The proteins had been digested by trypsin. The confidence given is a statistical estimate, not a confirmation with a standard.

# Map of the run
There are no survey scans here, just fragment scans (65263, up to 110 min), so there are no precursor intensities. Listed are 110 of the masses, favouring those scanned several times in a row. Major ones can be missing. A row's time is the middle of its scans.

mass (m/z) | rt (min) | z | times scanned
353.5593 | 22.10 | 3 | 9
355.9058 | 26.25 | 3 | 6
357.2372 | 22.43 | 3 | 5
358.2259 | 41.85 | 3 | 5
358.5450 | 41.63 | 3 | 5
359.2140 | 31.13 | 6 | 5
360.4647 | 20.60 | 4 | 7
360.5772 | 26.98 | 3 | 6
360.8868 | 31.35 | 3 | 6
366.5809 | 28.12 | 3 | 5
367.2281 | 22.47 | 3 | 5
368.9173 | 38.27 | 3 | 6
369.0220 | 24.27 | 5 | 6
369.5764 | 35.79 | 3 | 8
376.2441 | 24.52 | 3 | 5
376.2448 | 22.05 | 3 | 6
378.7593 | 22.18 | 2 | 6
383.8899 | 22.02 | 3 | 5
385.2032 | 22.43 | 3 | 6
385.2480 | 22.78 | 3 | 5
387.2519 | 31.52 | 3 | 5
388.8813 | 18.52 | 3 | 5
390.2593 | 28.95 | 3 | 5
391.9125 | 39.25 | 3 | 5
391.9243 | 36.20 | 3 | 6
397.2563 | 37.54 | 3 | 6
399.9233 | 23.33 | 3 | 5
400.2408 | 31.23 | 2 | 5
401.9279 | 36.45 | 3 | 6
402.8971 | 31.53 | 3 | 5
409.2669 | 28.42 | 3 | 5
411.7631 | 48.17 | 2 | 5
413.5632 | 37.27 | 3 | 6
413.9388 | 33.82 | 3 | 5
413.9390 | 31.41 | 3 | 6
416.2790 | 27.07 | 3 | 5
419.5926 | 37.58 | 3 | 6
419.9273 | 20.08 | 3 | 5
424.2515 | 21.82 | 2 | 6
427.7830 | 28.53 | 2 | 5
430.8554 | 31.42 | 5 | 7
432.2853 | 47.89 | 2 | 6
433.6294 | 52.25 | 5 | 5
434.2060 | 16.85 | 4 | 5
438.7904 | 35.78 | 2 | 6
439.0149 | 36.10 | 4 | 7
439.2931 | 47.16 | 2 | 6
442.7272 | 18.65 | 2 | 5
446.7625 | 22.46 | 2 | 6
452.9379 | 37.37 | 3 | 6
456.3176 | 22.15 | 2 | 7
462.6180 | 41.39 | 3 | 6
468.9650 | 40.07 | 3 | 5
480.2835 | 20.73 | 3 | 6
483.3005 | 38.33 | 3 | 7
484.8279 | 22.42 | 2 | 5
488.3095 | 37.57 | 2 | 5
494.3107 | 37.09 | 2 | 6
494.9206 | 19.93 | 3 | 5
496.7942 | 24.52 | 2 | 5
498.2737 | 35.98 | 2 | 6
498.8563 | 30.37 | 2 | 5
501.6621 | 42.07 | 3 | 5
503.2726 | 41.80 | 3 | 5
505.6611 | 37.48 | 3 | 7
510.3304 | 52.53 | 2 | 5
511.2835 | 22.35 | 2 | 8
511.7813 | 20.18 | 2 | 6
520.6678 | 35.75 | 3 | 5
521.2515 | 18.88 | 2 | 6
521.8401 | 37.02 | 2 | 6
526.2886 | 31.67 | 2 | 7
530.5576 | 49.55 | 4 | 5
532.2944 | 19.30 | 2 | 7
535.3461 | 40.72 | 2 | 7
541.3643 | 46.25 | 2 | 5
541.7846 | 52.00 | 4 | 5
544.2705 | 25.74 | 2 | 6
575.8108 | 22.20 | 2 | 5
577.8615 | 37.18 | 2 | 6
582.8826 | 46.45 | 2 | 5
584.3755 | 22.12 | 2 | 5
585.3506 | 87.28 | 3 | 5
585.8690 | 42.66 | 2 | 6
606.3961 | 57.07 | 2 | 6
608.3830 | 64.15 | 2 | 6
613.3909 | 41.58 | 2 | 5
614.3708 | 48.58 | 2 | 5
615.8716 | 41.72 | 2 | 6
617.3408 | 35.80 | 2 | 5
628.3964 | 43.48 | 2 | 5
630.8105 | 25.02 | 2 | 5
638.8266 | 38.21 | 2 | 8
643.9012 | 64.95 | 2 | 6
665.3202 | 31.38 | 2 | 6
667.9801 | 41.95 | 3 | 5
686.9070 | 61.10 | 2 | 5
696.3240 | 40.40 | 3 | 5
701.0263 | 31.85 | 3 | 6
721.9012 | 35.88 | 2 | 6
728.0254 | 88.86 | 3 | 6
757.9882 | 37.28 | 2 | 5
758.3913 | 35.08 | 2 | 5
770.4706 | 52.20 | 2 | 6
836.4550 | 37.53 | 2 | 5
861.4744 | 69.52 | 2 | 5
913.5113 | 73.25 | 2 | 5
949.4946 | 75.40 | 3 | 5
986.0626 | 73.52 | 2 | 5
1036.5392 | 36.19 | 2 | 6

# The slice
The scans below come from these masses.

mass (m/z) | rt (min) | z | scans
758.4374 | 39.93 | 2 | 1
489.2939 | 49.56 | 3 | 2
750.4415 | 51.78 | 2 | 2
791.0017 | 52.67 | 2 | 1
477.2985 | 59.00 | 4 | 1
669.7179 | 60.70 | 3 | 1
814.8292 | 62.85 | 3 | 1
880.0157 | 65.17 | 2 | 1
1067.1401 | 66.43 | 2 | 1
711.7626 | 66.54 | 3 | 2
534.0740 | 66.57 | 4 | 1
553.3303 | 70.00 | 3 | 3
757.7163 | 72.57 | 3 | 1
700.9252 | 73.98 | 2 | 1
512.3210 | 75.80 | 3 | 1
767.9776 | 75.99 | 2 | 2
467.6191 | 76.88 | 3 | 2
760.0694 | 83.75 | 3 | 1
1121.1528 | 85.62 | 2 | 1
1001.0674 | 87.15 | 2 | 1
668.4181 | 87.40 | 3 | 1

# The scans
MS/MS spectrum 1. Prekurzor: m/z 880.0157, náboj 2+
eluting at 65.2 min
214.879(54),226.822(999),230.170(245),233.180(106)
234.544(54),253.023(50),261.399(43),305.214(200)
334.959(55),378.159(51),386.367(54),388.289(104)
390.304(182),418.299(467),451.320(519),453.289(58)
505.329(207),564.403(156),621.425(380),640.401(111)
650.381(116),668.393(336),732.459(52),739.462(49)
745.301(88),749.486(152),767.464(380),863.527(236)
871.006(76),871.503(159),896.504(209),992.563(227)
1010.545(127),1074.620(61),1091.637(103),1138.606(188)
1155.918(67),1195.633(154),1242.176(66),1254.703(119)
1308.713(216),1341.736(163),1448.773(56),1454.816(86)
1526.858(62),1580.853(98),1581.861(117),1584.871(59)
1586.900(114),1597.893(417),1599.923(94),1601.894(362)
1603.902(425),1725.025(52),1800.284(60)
Annotation: y1 451.32, y2 564.40, y3 621.43, y4 749.49, y5 863.53, y6 992.56, y7 1091.64, y8 1254.70, y9 1341.74, b1 418.30, b2 505.33, b3 668.39, b4 767.46, b5 896.50, b6 1010.55, b7 1138.61, b8 1195.63, b9 1308.71, y4-NH3 732.46, y7-NH3 1074.62, b3-H2O 650.38, a1 390.30, a3 640.40, a4 739.46, p-H2O^2 871.01, p-NH3^2 871.50, tag ion 305.21
Match: (tmtpro)-LSYVENQGLK(tmtpro) (very strong)

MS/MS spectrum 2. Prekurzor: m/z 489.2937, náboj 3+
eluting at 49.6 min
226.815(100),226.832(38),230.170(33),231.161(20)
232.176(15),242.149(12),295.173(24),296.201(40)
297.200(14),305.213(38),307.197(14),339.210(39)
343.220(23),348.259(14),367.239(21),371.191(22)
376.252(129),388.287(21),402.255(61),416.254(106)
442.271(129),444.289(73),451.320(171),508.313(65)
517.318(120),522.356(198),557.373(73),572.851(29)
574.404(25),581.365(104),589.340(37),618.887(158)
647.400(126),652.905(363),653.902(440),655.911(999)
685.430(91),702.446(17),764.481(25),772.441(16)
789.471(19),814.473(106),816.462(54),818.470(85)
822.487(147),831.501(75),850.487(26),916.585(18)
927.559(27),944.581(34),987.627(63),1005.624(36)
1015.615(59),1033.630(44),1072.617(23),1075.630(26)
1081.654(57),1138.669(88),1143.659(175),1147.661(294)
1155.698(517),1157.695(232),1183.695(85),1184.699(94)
Annotation: y1 451.32, y3^2 339.21, b1 442.27, b2 589.34, b2^2 295.17, tag ion 305.21
Match: (tmtpro)-HFISPEK(tmtpro) (moderate)

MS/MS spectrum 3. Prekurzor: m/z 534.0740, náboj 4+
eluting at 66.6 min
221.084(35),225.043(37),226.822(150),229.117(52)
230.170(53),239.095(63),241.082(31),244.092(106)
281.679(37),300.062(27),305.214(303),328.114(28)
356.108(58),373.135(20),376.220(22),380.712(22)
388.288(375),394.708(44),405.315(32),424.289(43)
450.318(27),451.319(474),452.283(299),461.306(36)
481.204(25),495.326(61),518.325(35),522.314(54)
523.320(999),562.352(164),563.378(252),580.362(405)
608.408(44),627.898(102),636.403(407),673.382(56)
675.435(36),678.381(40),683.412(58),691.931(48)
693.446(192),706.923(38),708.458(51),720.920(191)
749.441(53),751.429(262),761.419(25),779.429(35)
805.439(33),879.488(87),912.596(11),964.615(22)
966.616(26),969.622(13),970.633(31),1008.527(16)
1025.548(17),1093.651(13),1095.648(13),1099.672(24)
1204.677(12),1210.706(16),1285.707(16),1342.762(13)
Annotation: y1 451.32, y2 580.36, y3 693.45, y4^2 563.38, y5^2 627.90, y6^2 691.93, y7^2 749.44, b1 452.28, b2 523.32, b3 636.40, b4 751.43, b5 879.49, b6 1008.53, b7^2 720.92, y2-H2O 562.35, y2-H2O^2 281.68, y3-H2O 675.44, y6-NH3^2 683.41, a1 424.29, a2 495.33, a3 608.41, int. ID 229.12, int. DQ 244.09, int. DQE 373.14, int. DQEK(tmtpro) 805.44, tag ion 305.21
Match: (tmtpro)-FAIDQEK(tmtpro)LEK(tmtpro) (very strong)

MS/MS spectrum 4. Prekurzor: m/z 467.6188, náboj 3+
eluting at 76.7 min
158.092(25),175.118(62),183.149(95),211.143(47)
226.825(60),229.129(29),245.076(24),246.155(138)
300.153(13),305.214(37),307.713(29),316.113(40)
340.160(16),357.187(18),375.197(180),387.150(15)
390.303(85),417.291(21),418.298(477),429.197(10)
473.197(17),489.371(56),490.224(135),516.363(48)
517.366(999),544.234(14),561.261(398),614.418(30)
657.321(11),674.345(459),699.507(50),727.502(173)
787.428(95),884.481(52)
Annotation: y1 175.12, y2 246.16, y3 375.20, y4 490.22, y5 561.26, y6 674.35, y7 787.43, y8 884.48, b1 418.30, b2 517.37, b3 614.42, b4 727.50, y1-NH3 158.09, y2-NH3 229.13, y3-H2O 357.19, y4-NH3 473.20, y5-NH3 544.23, y6-NH3 657.32, a1 390.30, a2 489.37, a4 699.51, int. PI-CO 183.15, int. PI 211.14, int. DE 245.08, int. IAD 300.15, int. ADE 316.11, int. ADEA 387.15, int. IADE 429.20, tag ion 305.21
Match: (tmtpro)-LVPIIADEAR (very strong)

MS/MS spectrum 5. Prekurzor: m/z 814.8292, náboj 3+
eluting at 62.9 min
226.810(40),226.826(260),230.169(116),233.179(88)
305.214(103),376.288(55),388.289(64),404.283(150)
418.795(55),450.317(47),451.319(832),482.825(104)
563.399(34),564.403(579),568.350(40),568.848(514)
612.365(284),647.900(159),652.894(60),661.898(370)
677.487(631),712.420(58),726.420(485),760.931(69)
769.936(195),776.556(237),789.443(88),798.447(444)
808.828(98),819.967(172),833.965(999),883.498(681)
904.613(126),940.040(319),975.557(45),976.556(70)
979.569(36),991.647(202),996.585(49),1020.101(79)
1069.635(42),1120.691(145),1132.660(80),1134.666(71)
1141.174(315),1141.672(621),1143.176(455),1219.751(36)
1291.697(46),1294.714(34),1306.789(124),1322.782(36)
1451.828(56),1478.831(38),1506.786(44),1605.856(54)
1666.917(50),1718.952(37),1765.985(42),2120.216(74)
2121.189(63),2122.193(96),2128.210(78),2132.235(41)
Annotation: y1 451.32, y2 564.40, y3 677.49, y4 776.56, y6 904.61, y7 991.65, y8 1120.69, y9 1219.75, y10 1306.79, y12 1478.83, y14^2 1020.10, b1 404.28, b2^2 418.80, b3^2 482.83, b5^2 568.85, b6^2 612.37, b7 1322.78, b7^2 661.90, b8 1451.83, b8^2 726.42, b9^2 769.94, b10^2 798.45, b11 1666.92, b11^2 833.97, b12 1765.99, b12^2 883.50, b13^2 940.04, b14^2 996.59, b7-H2O^2 652.89, b9-H2O^2 760.93, b10-H2O^2 789.44, a1 376.29, p-H2O^3 808.83, tag ion 305.21
Match: (tmtpro)-VK(tmtpro)QGDSVESGAVLIK(tmtpro) (very strong)

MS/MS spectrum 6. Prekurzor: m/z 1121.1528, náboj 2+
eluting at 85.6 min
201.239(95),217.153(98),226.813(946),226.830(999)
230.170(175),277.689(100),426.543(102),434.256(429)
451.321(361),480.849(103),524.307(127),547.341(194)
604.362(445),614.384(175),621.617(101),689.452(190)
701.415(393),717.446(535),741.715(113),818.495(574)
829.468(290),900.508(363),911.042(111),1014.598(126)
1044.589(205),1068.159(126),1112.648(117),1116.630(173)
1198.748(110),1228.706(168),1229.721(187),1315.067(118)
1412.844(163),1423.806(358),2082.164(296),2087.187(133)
Annotation: y1 451.32, y2 614.38, y3 701.42, y4 829.47, y5 900.51, y10 1423.81, b1 434.26, b2 547.34, b3 604.36, b4 717.45, b5 818.50, b7 1044.59, b9 1228.71, b11 1412.84, a4 689.45, p-NH3^2 1112.65, int. PEALI 524.31
Match: (tmtpro)-ELGITPEALIAQSYK(tmtpro) (very strong)

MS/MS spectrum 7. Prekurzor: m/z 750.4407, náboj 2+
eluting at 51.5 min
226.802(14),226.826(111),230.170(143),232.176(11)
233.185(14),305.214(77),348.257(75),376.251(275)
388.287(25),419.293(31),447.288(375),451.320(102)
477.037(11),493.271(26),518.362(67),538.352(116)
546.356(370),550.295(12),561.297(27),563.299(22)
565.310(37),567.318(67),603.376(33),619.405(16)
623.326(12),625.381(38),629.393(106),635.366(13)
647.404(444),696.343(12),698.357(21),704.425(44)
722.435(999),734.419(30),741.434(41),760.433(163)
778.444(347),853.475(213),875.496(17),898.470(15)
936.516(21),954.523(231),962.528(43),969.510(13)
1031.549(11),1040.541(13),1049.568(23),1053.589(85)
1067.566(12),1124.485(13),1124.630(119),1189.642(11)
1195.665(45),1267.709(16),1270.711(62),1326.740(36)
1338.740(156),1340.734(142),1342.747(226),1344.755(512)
Annotation: y1 451.32, y2 538.35, y3 625.38, y4 722.44, y5 853.48, y6 954.52, y7 1053.59, y8 1124.63, b1 376.25, b2 447.29, b3 546.36, b4 647.40, b5 778.44, b6 875.50, b7 962.53, b8 1049.57, y4-H2O 704.43, y6-H2O 936.52, b4-H2O 629.39, b5-H2O 760.43, b8-H2O 1031.55, a1 348.26, a2 419.29, a3 518.36, a4 619.41, p-H2O^2 741.43, tag ion 305.21
Match: (tmtpro)-AAVTMPSSK(tmtpro) (very strong)

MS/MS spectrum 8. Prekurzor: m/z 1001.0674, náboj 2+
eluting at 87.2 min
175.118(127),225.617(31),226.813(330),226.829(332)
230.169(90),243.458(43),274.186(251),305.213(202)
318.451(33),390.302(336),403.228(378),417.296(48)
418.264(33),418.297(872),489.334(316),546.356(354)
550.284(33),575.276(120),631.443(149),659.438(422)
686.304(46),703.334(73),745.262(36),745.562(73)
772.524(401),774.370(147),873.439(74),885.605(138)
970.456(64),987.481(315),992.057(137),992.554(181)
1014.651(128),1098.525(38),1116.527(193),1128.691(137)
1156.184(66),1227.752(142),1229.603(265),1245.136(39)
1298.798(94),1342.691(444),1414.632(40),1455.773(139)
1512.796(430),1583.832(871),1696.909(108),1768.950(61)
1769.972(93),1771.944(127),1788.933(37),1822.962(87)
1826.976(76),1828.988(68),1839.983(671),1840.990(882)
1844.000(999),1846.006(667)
Annotation: y1 175.12, y2 274.19, y3 403.23, y5 575.28, y6 703.33, y7 774.37, y8 873.44, y9 987.48, y10 1116.53, y11 1229.60, y12 1342.69, y13 1455.77, y14 1512.80, y15 1583.83, b1 418.30, b2 489.33, b3 546.36, b4 659.44, b5 772.52, b6 885.61, b7 1014.65, b8 1128.69, b9 1227.75, b10 1298.80, y6-NH3 686.30, y9-NH3 970.46, a1 390.30, a4 631.44, p-H2O^2 992.06, p-NH3^2 992.55, tag ion 305.21
Match: (tmtpro)-IAGILLENVAQGDEVR (very strong)

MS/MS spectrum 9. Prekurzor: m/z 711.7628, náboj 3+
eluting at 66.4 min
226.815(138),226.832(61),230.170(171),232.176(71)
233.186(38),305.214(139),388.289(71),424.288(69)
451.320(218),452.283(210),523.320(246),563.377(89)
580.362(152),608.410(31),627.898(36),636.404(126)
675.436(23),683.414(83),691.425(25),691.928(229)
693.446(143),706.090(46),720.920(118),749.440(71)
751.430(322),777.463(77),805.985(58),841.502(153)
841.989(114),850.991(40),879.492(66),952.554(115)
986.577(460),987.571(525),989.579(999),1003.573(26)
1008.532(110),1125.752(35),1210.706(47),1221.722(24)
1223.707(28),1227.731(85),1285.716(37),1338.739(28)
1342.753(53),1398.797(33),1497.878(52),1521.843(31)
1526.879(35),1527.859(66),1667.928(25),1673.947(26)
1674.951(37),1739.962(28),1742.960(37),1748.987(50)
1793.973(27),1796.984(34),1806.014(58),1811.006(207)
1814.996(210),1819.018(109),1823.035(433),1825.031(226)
Same neutral mass as scan 3, in a different charge state and at about the same time. Recurring here: that scan's b7^2, y1, y2, y3, y4^2, y5^2, y6^2 and y7^2.
Annotation: y1 451.32, y2 580.36, y3 693.45, y4 1125.75, y4^2 563.38, y5^2 627.90, y6^2 691.93, y7 1497.88, y7^2 749.44, y8^2 805.99, y9^2 841.50, b1 452.28, b2 523.32, b3 636.40, b4 751.43, b5 879.49, b6 1008.53, b7^2 720.92, b8^2 777.46, b9^2 841.99, y3-H2O 675.44, y6-NH3^2 683.41, a1 424.29, a3 608.41, p-NH3^3 706.09, tag ion 305.21
Match: (tmtpro)-FAIDQEK(tmtpro)LEK(tmtpro) (very strong)

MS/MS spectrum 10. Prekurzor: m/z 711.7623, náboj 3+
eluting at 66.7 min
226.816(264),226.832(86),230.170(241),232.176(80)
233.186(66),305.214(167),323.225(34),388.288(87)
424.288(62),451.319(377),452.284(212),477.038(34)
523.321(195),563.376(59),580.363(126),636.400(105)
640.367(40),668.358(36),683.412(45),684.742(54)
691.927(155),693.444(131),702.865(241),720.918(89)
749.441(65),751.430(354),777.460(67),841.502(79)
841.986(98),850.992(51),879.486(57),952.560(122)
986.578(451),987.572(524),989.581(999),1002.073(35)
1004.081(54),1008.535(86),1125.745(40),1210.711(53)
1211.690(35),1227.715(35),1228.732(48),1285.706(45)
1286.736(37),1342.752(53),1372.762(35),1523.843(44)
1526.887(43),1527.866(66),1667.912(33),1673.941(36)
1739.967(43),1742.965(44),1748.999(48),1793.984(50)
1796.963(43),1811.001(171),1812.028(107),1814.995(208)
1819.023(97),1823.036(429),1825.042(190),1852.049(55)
Same precursor as scan 9 and at about the same time. Recurring here: scan 9's y1, y2, y3, y4, y4^2, y6^2, y7^2 and y9^2.
Annotation: y1 451.32, y2 580.36, y3 693.44, y4 1125.75, y4^2 563.38, y6^2 691.93, y7^2 749.44, y9^2 841.50, b1 452.28, b2 523.32, b3 636.40, b4 751.43, b5 879.49, b6 1008.54, b7^2 720.92, b8^2 777.46, b9^2 841.99, y6-NH3^2 683.41, a1 424.29, tag ion 305.21
Match: (tmtpro)-FAIDQEK(tmtpro)LEK(tmtpro) (very strong)

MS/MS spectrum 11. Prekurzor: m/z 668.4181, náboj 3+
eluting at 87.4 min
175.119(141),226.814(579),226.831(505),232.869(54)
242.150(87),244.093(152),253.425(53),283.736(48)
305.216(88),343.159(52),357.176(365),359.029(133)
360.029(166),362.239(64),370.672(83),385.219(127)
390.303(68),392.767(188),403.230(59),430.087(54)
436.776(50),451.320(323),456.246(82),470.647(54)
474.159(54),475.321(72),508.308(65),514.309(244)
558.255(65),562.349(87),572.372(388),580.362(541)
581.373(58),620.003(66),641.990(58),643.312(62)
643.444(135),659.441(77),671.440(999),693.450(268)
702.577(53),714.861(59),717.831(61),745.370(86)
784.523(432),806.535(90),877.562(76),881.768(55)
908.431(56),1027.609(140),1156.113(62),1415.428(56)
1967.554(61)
Annotation: y1 451.32, y2 580.36, y3 693.45, y4 806.54, y5 877.56, b1 362.24, b3 572.37, b4 671.44, b5 784.52, b7 1027.61, y2-H2O 562.35, a4 643.44, int. LQ 242.15, int. QD 244.09, int. QDV 343.16, int. LQD 357.18, int. VLQD 456.25, tag ion 305.22
Match: (tmtpro)-GPLVLQDVALIEK(tmtpro) (very strong)

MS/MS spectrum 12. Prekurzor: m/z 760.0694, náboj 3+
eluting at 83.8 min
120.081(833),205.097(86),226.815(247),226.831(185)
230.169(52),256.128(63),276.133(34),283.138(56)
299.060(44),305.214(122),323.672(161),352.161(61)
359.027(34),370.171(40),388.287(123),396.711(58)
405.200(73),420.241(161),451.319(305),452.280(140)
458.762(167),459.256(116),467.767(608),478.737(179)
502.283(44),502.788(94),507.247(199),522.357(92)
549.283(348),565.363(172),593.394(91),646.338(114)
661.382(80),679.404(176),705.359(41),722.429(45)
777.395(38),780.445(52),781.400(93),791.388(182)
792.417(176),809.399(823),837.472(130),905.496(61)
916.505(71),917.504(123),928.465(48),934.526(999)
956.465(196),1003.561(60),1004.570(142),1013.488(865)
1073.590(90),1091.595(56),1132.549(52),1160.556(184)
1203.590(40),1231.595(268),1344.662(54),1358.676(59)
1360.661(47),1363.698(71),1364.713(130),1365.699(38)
Annotation: y1 451.32, y2 565.36, y3 679.40, y4 780.45, y5 837.47, y6 934.53, y6^2 467.77, b1 420.24, b2 549.28, b3 646.34, b4 809.40, b5 956.47, b6 1013.49, b7 1160.56, b8 1231.60, y6-NH3 917.50, y6-H2O^2 458.76, y6-NH3^2 459.26, b4-H2O 791.39, a4 781.40, a5 928.47, int. FG 205.10, int. PGT 256.13, int. GFA 276.13, int. PGTN 370.17, imm(F) 120.08, tag ion 305.21
Match: (tmtpro)-DEPYFGFAIPGTNNK(tmtpro) (very strong)

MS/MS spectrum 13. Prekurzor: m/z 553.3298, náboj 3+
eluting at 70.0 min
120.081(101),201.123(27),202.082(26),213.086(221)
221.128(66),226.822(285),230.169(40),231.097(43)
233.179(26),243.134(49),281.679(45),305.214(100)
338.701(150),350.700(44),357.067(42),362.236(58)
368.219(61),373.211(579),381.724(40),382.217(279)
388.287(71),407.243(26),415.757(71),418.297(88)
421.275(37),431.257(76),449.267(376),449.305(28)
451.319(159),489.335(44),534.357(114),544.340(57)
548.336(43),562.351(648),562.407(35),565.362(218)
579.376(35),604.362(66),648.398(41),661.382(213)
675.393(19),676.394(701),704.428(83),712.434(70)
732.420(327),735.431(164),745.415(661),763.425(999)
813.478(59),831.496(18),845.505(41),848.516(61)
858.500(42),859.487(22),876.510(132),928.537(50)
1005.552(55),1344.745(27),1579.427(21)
Annotation: y1 451.32, y2 565.36, y3 712.43, y4 813.48, y4^2 407.24, b1 418.30, b2 489.34, b3 604.36, b4 661.38, b5 732.42, b6 845.51, y2-NH3 548.34, b7-H2O 928.54, a5 704.43, imm(F) 120.08, tag ion 305.21
Match: (tmtpro)-IADGAITFNK(tmtpro) (very strong)

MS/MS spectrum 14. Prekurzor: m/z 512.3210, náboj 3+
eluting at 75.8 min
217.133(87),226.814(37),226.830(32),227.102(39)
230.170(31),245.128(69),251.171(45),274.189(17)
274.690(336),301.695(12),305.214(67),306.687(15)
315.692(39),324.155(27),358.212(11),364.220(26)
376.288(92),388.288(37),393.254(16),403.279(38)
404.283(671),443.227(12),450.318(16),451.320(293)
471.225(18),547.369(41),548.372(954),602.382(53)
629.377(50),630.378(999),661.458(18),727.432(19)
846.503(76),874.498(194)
Annotation: y1 451.32, y2 548.37, y2^2 274.69, y3 661.46, b1 404.28, b3 630.38, b4 727.43, b5 874.50, a1 376.29, a3 602.38, a5 846.50, int. PF-CO 217.13, int. PE 227.10, int. PF 245.13, int. PEP 324.16, int. PFI 358.21, int. PEPF 471.23, tag ion 305.21
Match: (tmtpro)-VPEPFIPK(tmtpro) (very strong)

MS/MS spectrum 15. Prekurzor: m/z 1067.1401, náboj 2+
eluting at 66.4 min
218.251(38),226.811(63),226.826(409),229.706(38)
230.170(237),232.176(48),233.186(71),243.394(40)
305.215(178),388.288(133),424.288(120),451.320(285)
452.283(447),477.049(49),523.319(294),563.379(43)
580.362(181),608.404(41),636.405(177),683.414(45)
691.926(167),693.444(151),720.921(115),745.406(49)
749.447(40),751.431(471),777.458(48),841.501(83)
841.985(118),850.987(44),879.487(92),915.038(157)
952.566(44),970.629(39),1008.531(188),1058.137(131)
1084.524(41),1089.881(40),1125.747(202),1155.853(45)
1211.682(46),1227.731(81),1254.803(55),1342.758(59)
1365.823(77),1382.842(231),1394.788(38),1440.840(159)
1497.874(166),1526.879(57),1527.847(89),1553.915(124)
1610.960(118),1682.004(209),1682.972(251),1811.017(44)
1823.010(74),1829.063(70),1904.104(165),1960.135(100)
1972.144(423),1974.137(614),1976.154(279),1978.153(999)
The same neutral mass as scan 10, in a different charge state and at about the same time. Shared peaks include scan 10's b9^2, y1, y2, y3, y4, y6^2, y7^2 and y9^2.
Annotation: y1 451.32, y2 580.36, y3 693.44, y4 1125.75, y5 1254.80, y6 1382.84, y6^2 691.93, y7 1497.87, y7^2 749.45, y8 1610.96, y9 1682.00, y9^2 841.50, b1 452.28, b2 523.32, b3 636.41, b4 751.43, b5 879.49, b6 1008.53, b7 1440.84, b7^2 720.92, b8 1553.92, b8^2 777.46, b9 1682.97, b9^2 841.99, y6-NH3 1365.82, y6-NH3^2 683.41, a1 424.29, a3 608.40, p-H2O^2 1058.14, tag ion 305.22
Match: (tmtpro)-FAIDQEK(tmtpro)LEK(tmtpro) (very strong)

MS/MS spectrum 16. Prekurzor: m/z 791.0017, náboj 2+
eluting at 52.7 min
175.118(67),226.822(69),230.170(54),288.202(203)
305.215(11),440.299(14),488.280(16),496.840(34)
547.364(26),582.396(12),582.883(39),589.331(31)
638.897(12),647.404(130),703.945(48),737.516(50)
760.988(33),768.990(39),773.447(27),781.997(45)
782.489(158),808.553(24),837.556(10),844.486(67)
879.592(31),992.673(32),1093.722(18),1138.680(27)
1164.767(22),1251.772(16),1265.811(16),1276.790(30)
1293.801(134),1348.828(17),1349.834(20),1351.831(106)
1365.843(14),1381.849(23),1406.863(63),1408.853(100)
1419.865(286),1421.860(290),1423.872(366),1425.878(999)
Annotation: y1 175.12, y2 288.20, y4 488.28, y5 589.33, y7 773.45, y8 844.49, b1 737.52, b2 808.55, b3 879.59, b4 992.67, b4^2 496.84, b5 1093.72, b5^2 547.36, b6 1164.77, b6^2 582.88, b7 1293.80, b7^2 647.40, b8^2 703.95, b7-NH3^2 638.90, a7 1265.81, p-H2O^2 782.00, p-NH3^2 782.49, tag ion 305.22
Match: (tmtpro)-K(tmtpro)AAITAEIR (very strong)

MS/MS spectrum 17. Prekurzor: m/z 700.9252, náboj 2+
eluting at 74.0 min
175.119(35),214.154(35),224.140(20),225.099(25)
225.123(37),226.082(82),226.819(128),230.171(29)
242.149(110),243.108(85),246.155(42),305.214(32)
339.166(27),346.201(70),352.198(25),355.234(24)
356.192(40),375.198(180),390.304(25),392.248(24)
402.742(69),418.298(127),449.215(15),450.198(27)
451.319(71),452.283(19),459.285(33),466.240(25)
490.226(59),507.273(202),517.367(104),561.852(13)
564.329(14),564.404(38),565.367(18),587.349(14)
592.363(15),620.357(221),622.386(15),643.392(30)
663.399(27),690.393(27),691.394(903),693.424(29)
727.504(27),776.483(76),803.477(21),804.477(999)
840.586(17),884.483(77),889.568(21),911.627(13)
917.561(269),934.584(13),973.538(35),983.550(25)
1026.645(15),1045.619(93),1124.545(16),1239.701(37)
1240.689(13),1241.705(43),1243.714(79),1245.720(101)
Same neutral mass as scan 4, in a different charge state, but 3 min earlier. Recurring here: that scan's b1, b2, b4, y1, y2, y3, y4 and y8.
Annotation: y1 175.12, y2 246.16, y3 375.20, y4 490.23, y8 884.48, y9 983.55, b1 418.30, b2 517.37, b4 727.50, b5 840.59, b6 911.63, b7 1026.65, a1 390.30, tag ion 305.21
Match: (tmtpro)-LVPIIADEAR (strong)

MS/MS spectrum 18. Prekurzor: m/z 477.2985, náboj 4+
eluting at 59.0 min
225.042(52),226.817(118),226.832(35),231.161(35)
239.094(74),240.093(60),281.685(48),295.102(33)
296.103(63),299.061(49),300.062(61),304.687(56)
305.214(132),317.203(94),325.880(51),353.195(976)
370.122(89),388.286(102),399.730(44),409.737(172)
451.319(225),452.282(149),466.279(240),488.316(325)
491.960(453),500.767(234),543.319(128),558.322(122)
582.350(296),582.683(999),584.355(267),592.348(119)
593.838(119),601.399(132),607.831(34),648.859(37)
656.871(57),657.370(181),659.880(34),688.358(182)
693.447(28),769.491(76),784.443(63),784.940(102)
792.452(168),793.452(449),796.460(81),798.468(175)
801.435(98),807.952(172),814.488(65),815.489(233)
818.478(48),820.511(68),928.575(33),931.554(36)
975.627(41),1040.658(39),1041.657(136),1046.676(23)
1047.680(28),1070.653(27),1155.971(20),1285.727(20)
Annotation: y1 451.32, y6 975.63, y6^2 488.32, y6^3 325.88, y8^2 601.40, b1^2 231.16, b3^2 353.20, b4^2 409.74, b5 931.55, b5^2 466.28, b7^2 558.32, b8^2 593.84, b3-NH3 688.36, b4-NH3 801.44, tag ion 305.21
Match: (tmtpro)-REDLIPSALRK(tmtpro) (very strong)

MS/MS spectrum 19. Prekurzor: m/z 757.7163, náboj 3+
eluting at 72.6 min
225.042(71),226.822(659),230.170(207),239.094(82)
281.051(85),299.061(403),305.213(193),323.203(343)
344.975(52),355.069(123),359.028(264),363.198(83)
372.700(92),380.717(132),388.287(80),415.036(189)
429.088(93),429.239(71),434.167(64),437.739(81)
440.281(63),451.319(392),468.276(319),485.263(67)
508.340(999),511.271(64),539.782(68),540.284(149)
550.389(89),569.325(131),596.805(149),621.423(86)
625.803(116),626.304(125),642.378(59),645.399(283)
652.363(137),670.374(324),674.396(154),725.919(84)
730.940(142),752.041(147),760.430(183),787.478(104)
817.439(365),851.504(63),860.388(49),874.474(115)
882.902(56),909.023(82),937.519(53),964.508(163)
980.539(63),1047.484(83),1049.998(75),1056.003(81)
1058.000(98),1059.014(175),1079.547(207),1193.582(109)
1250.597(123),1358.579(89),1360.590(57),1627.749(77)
Annotation: y1 451.32, y2 508.34, y3 645.40, y3^2 323.20, y4 760.43, y4^2 380.72, y5 874.47, y5^2 437.74, y6^2 511.27, y7^2 539.78, y8^2 596.81, b1 468.28, b2 569.33, b3 670.37, b4 817.44, b5 964.51, b6 1079.55, b7 1193.58, b8 1250.60, b3-H2O 652.36, a1 440.28, a3 642.38, p-NH3^3 752.04, int. FDNG 434.17, tag ion 305.21
Match: (tmtpro)-YTTFFDNGFNDHGK(tmtpro) (very strong)

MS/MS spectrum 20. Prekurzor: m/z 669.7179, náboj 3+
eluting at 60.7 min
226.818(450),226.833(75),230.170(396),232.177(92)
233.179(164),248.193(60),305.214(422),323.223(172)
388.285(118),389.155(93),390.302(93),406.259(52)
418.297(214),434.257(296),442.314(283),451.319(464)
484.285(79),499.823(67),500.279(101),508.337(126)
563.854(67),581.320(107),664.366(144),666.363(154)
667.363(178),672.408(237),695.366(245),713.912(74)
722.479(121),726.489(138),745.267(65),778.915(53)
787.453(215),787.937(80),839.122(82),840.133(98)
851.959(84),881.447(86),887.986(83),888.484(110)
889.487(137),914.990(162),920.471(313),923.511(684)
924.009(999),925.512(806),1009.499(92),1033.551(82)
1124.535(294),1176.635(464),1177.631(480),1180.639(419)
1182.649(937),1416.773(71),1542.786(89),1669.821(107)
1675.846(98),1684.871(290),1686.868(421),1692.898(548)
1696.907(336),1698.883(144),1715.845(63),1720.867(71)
Annotation: y1 451.32, y2^2 442.31, y3^2 499.82, y4^2 563.85, y6^2 713.91, y7^2 787.45, b1 434.26, b2 581.32, b3 695.37, b4 881.45, b5 1009.50, b6 1124.54, b7^2 778.92, a1 406.26, a3 667.36, tag ion 305.21
Match: (tmtpro)-EFNWQDK(tmtpro)K(tmtpro) (very strong)

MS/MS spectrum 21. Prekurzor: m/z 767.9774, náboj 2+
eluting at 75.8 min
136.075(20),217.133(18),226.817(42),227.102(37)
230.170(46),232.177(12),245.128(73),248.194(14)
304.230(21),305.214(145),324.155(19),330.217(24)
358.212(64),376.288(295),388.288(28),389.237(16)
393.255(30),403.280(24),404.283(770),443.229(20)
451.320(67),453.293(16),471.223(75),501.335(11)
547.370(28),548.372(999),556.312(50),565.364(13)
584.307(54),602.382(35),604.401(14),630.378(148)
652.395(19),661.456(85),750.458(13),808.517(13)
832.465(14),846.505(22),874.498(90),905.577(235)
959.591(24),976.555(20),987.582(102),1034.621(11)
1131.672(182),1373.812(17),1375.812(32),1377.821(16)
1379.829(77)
The same neutral mass as scan 14, at another charge and at about the same time. The peaks in common include scan 14's b1, b3, b5, y1, y2 and y3.
Annotation: y1 451.32, y2 548.37, y3 661.46, y4 808.52, y5 905.58, y5^2 453.29, y6 1034.62, y7 1131.67, b1 404.28, b2 501.34, b3 630.38, b5 874.50, b6 987.58, a1 376.29, a3 602.38, a5 846.51, a6 959.59, int. PF-CO 217.13, int. PE 227.10, int. PF 245.13, int. PEP 324.16, int. PFI 358.21, int. PEPF 471.22, int. PEPFI 584.31, tag ion 305.21
Match: (tmtpro)-VPEPFIPK(tmtpro) (very strong)

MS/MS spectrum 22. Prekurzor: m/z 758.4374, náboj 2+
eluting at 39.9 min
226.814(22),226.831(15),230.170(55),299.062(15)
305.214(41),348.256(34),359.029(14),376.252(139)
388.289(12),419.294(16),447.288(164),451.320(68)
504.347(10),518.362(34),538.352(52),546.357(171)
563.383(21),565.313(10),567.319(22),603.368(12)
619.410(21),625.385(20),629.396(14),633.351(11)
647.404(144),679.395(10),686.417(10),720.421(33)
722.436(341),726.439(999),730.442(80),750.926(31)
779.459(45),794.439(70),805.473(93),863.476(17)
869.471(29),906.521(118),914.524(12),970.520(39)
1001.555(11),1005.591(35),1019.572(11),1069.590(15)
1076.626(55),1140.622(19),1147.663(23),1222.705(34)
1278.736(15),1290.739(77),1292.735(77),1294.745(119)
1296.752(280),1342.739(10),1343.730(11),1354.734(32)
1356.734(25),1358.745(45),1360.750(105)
Relative to scan 7, the neutral mass is about 15.99 Da heavier. Recurring here: that scan's b1, b2, b3, b4, y1, y2, y3 and y4. Shifted by that mass: scan 7's b5 to 794.44, y5 to 869.47, y6 to 970.52, y7 to 1069.59, y8 to 1140.62.
Annotation: y1 451.32, y2 538.35, y3 625.39, y4 722.44, y5 869.47, y6 970.52, y7 1069.59, y8 1140.62, b1 376.25, b2 447.29, b3 546.36, b4 647.40, b5 794.44, y5-CH4SO 805.47, y6-CH4SO 906.52, y7-CH4SO 1005.59, y8-CH4SO 1076.63, b4-H2O 629.40, b5-CH4SO 730.44, b7-CH4SO 914.52, b8-CH4SO 1001.56, a1 348.26, a2 419.29, a3 518.36, a4 619.41, p-CH4SO^2 726.44, tag ion 305.21
Match: (tmtpro)-AAVTM(ox)PSSK(tmtpro) (very strong)

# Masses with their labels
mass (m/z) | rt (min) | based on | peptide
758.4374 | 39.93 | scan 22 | (tmtpro)-AAVTM(ox)PSSK(tmtpro)
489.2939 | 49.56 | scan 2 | (tmtpro)-HFISPEK(tmtpro) (uncertain)
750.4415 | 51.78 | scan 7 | (tmtpro)-AAVTMPSSK(tmtpro)
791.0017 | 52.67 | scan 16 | (tmtpro)-K(tmtpro)AAITAEIR
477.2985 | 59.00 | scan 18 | (tmtpro)-REDLIPSALRK(tmtpro)
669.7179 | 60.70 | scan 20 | (tmtpro)-EFNWQDK(tmtpro)K(tmtpro)
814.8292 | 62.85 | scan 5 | (tmtpro)-VK(tmtpro)QGDSVESGAVLIK(tmtpro)
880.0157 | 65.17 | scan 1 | (tmtpro)-LSYVENQGLK(tmtpro)
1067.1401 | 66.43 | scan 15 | (tmtpro)-FAIDQEK(tmtpro)LEK(tmtpro)
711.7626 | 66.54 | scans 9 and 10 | (tmtpro)-FAIDQEK(tmtpro)LEK(tmtpro)
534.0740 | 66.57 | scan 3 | (tmtpro)-FAIDQEK(tmtpro)LEK(tmtpro)
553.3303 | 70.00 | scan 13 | (tmtpro)-IADGAITFNK(tmtpro)
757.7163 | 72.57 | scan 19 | (tmtpro)-YTTFFDNGFNDHGK(tmtpro)
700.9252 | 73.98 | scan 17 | (tmtpro)-LVPIIADEAR
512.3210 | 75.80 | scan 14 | (tmtpro)-VPEPFIPK(tmtpro)
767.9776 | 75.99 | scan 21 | (tmtpro)-VPEPFIPK(tmtpro)
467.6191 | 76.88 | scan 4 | (tmtpro)-LVPIIADEAR
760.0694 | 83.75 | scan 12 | (tmtpro)-DEPYFGFAIPGTNNK(tmtpro)
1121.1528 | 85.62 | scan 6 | (tmtpro)-ELGITPEALIAQSYK(tmtpro)
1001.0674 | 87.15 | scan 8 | (tmtpro)-IAGILLENVAQGDEVR
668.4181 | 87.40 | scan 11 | (tmtpro)-GPLVLQDVALIEK(tmtpro)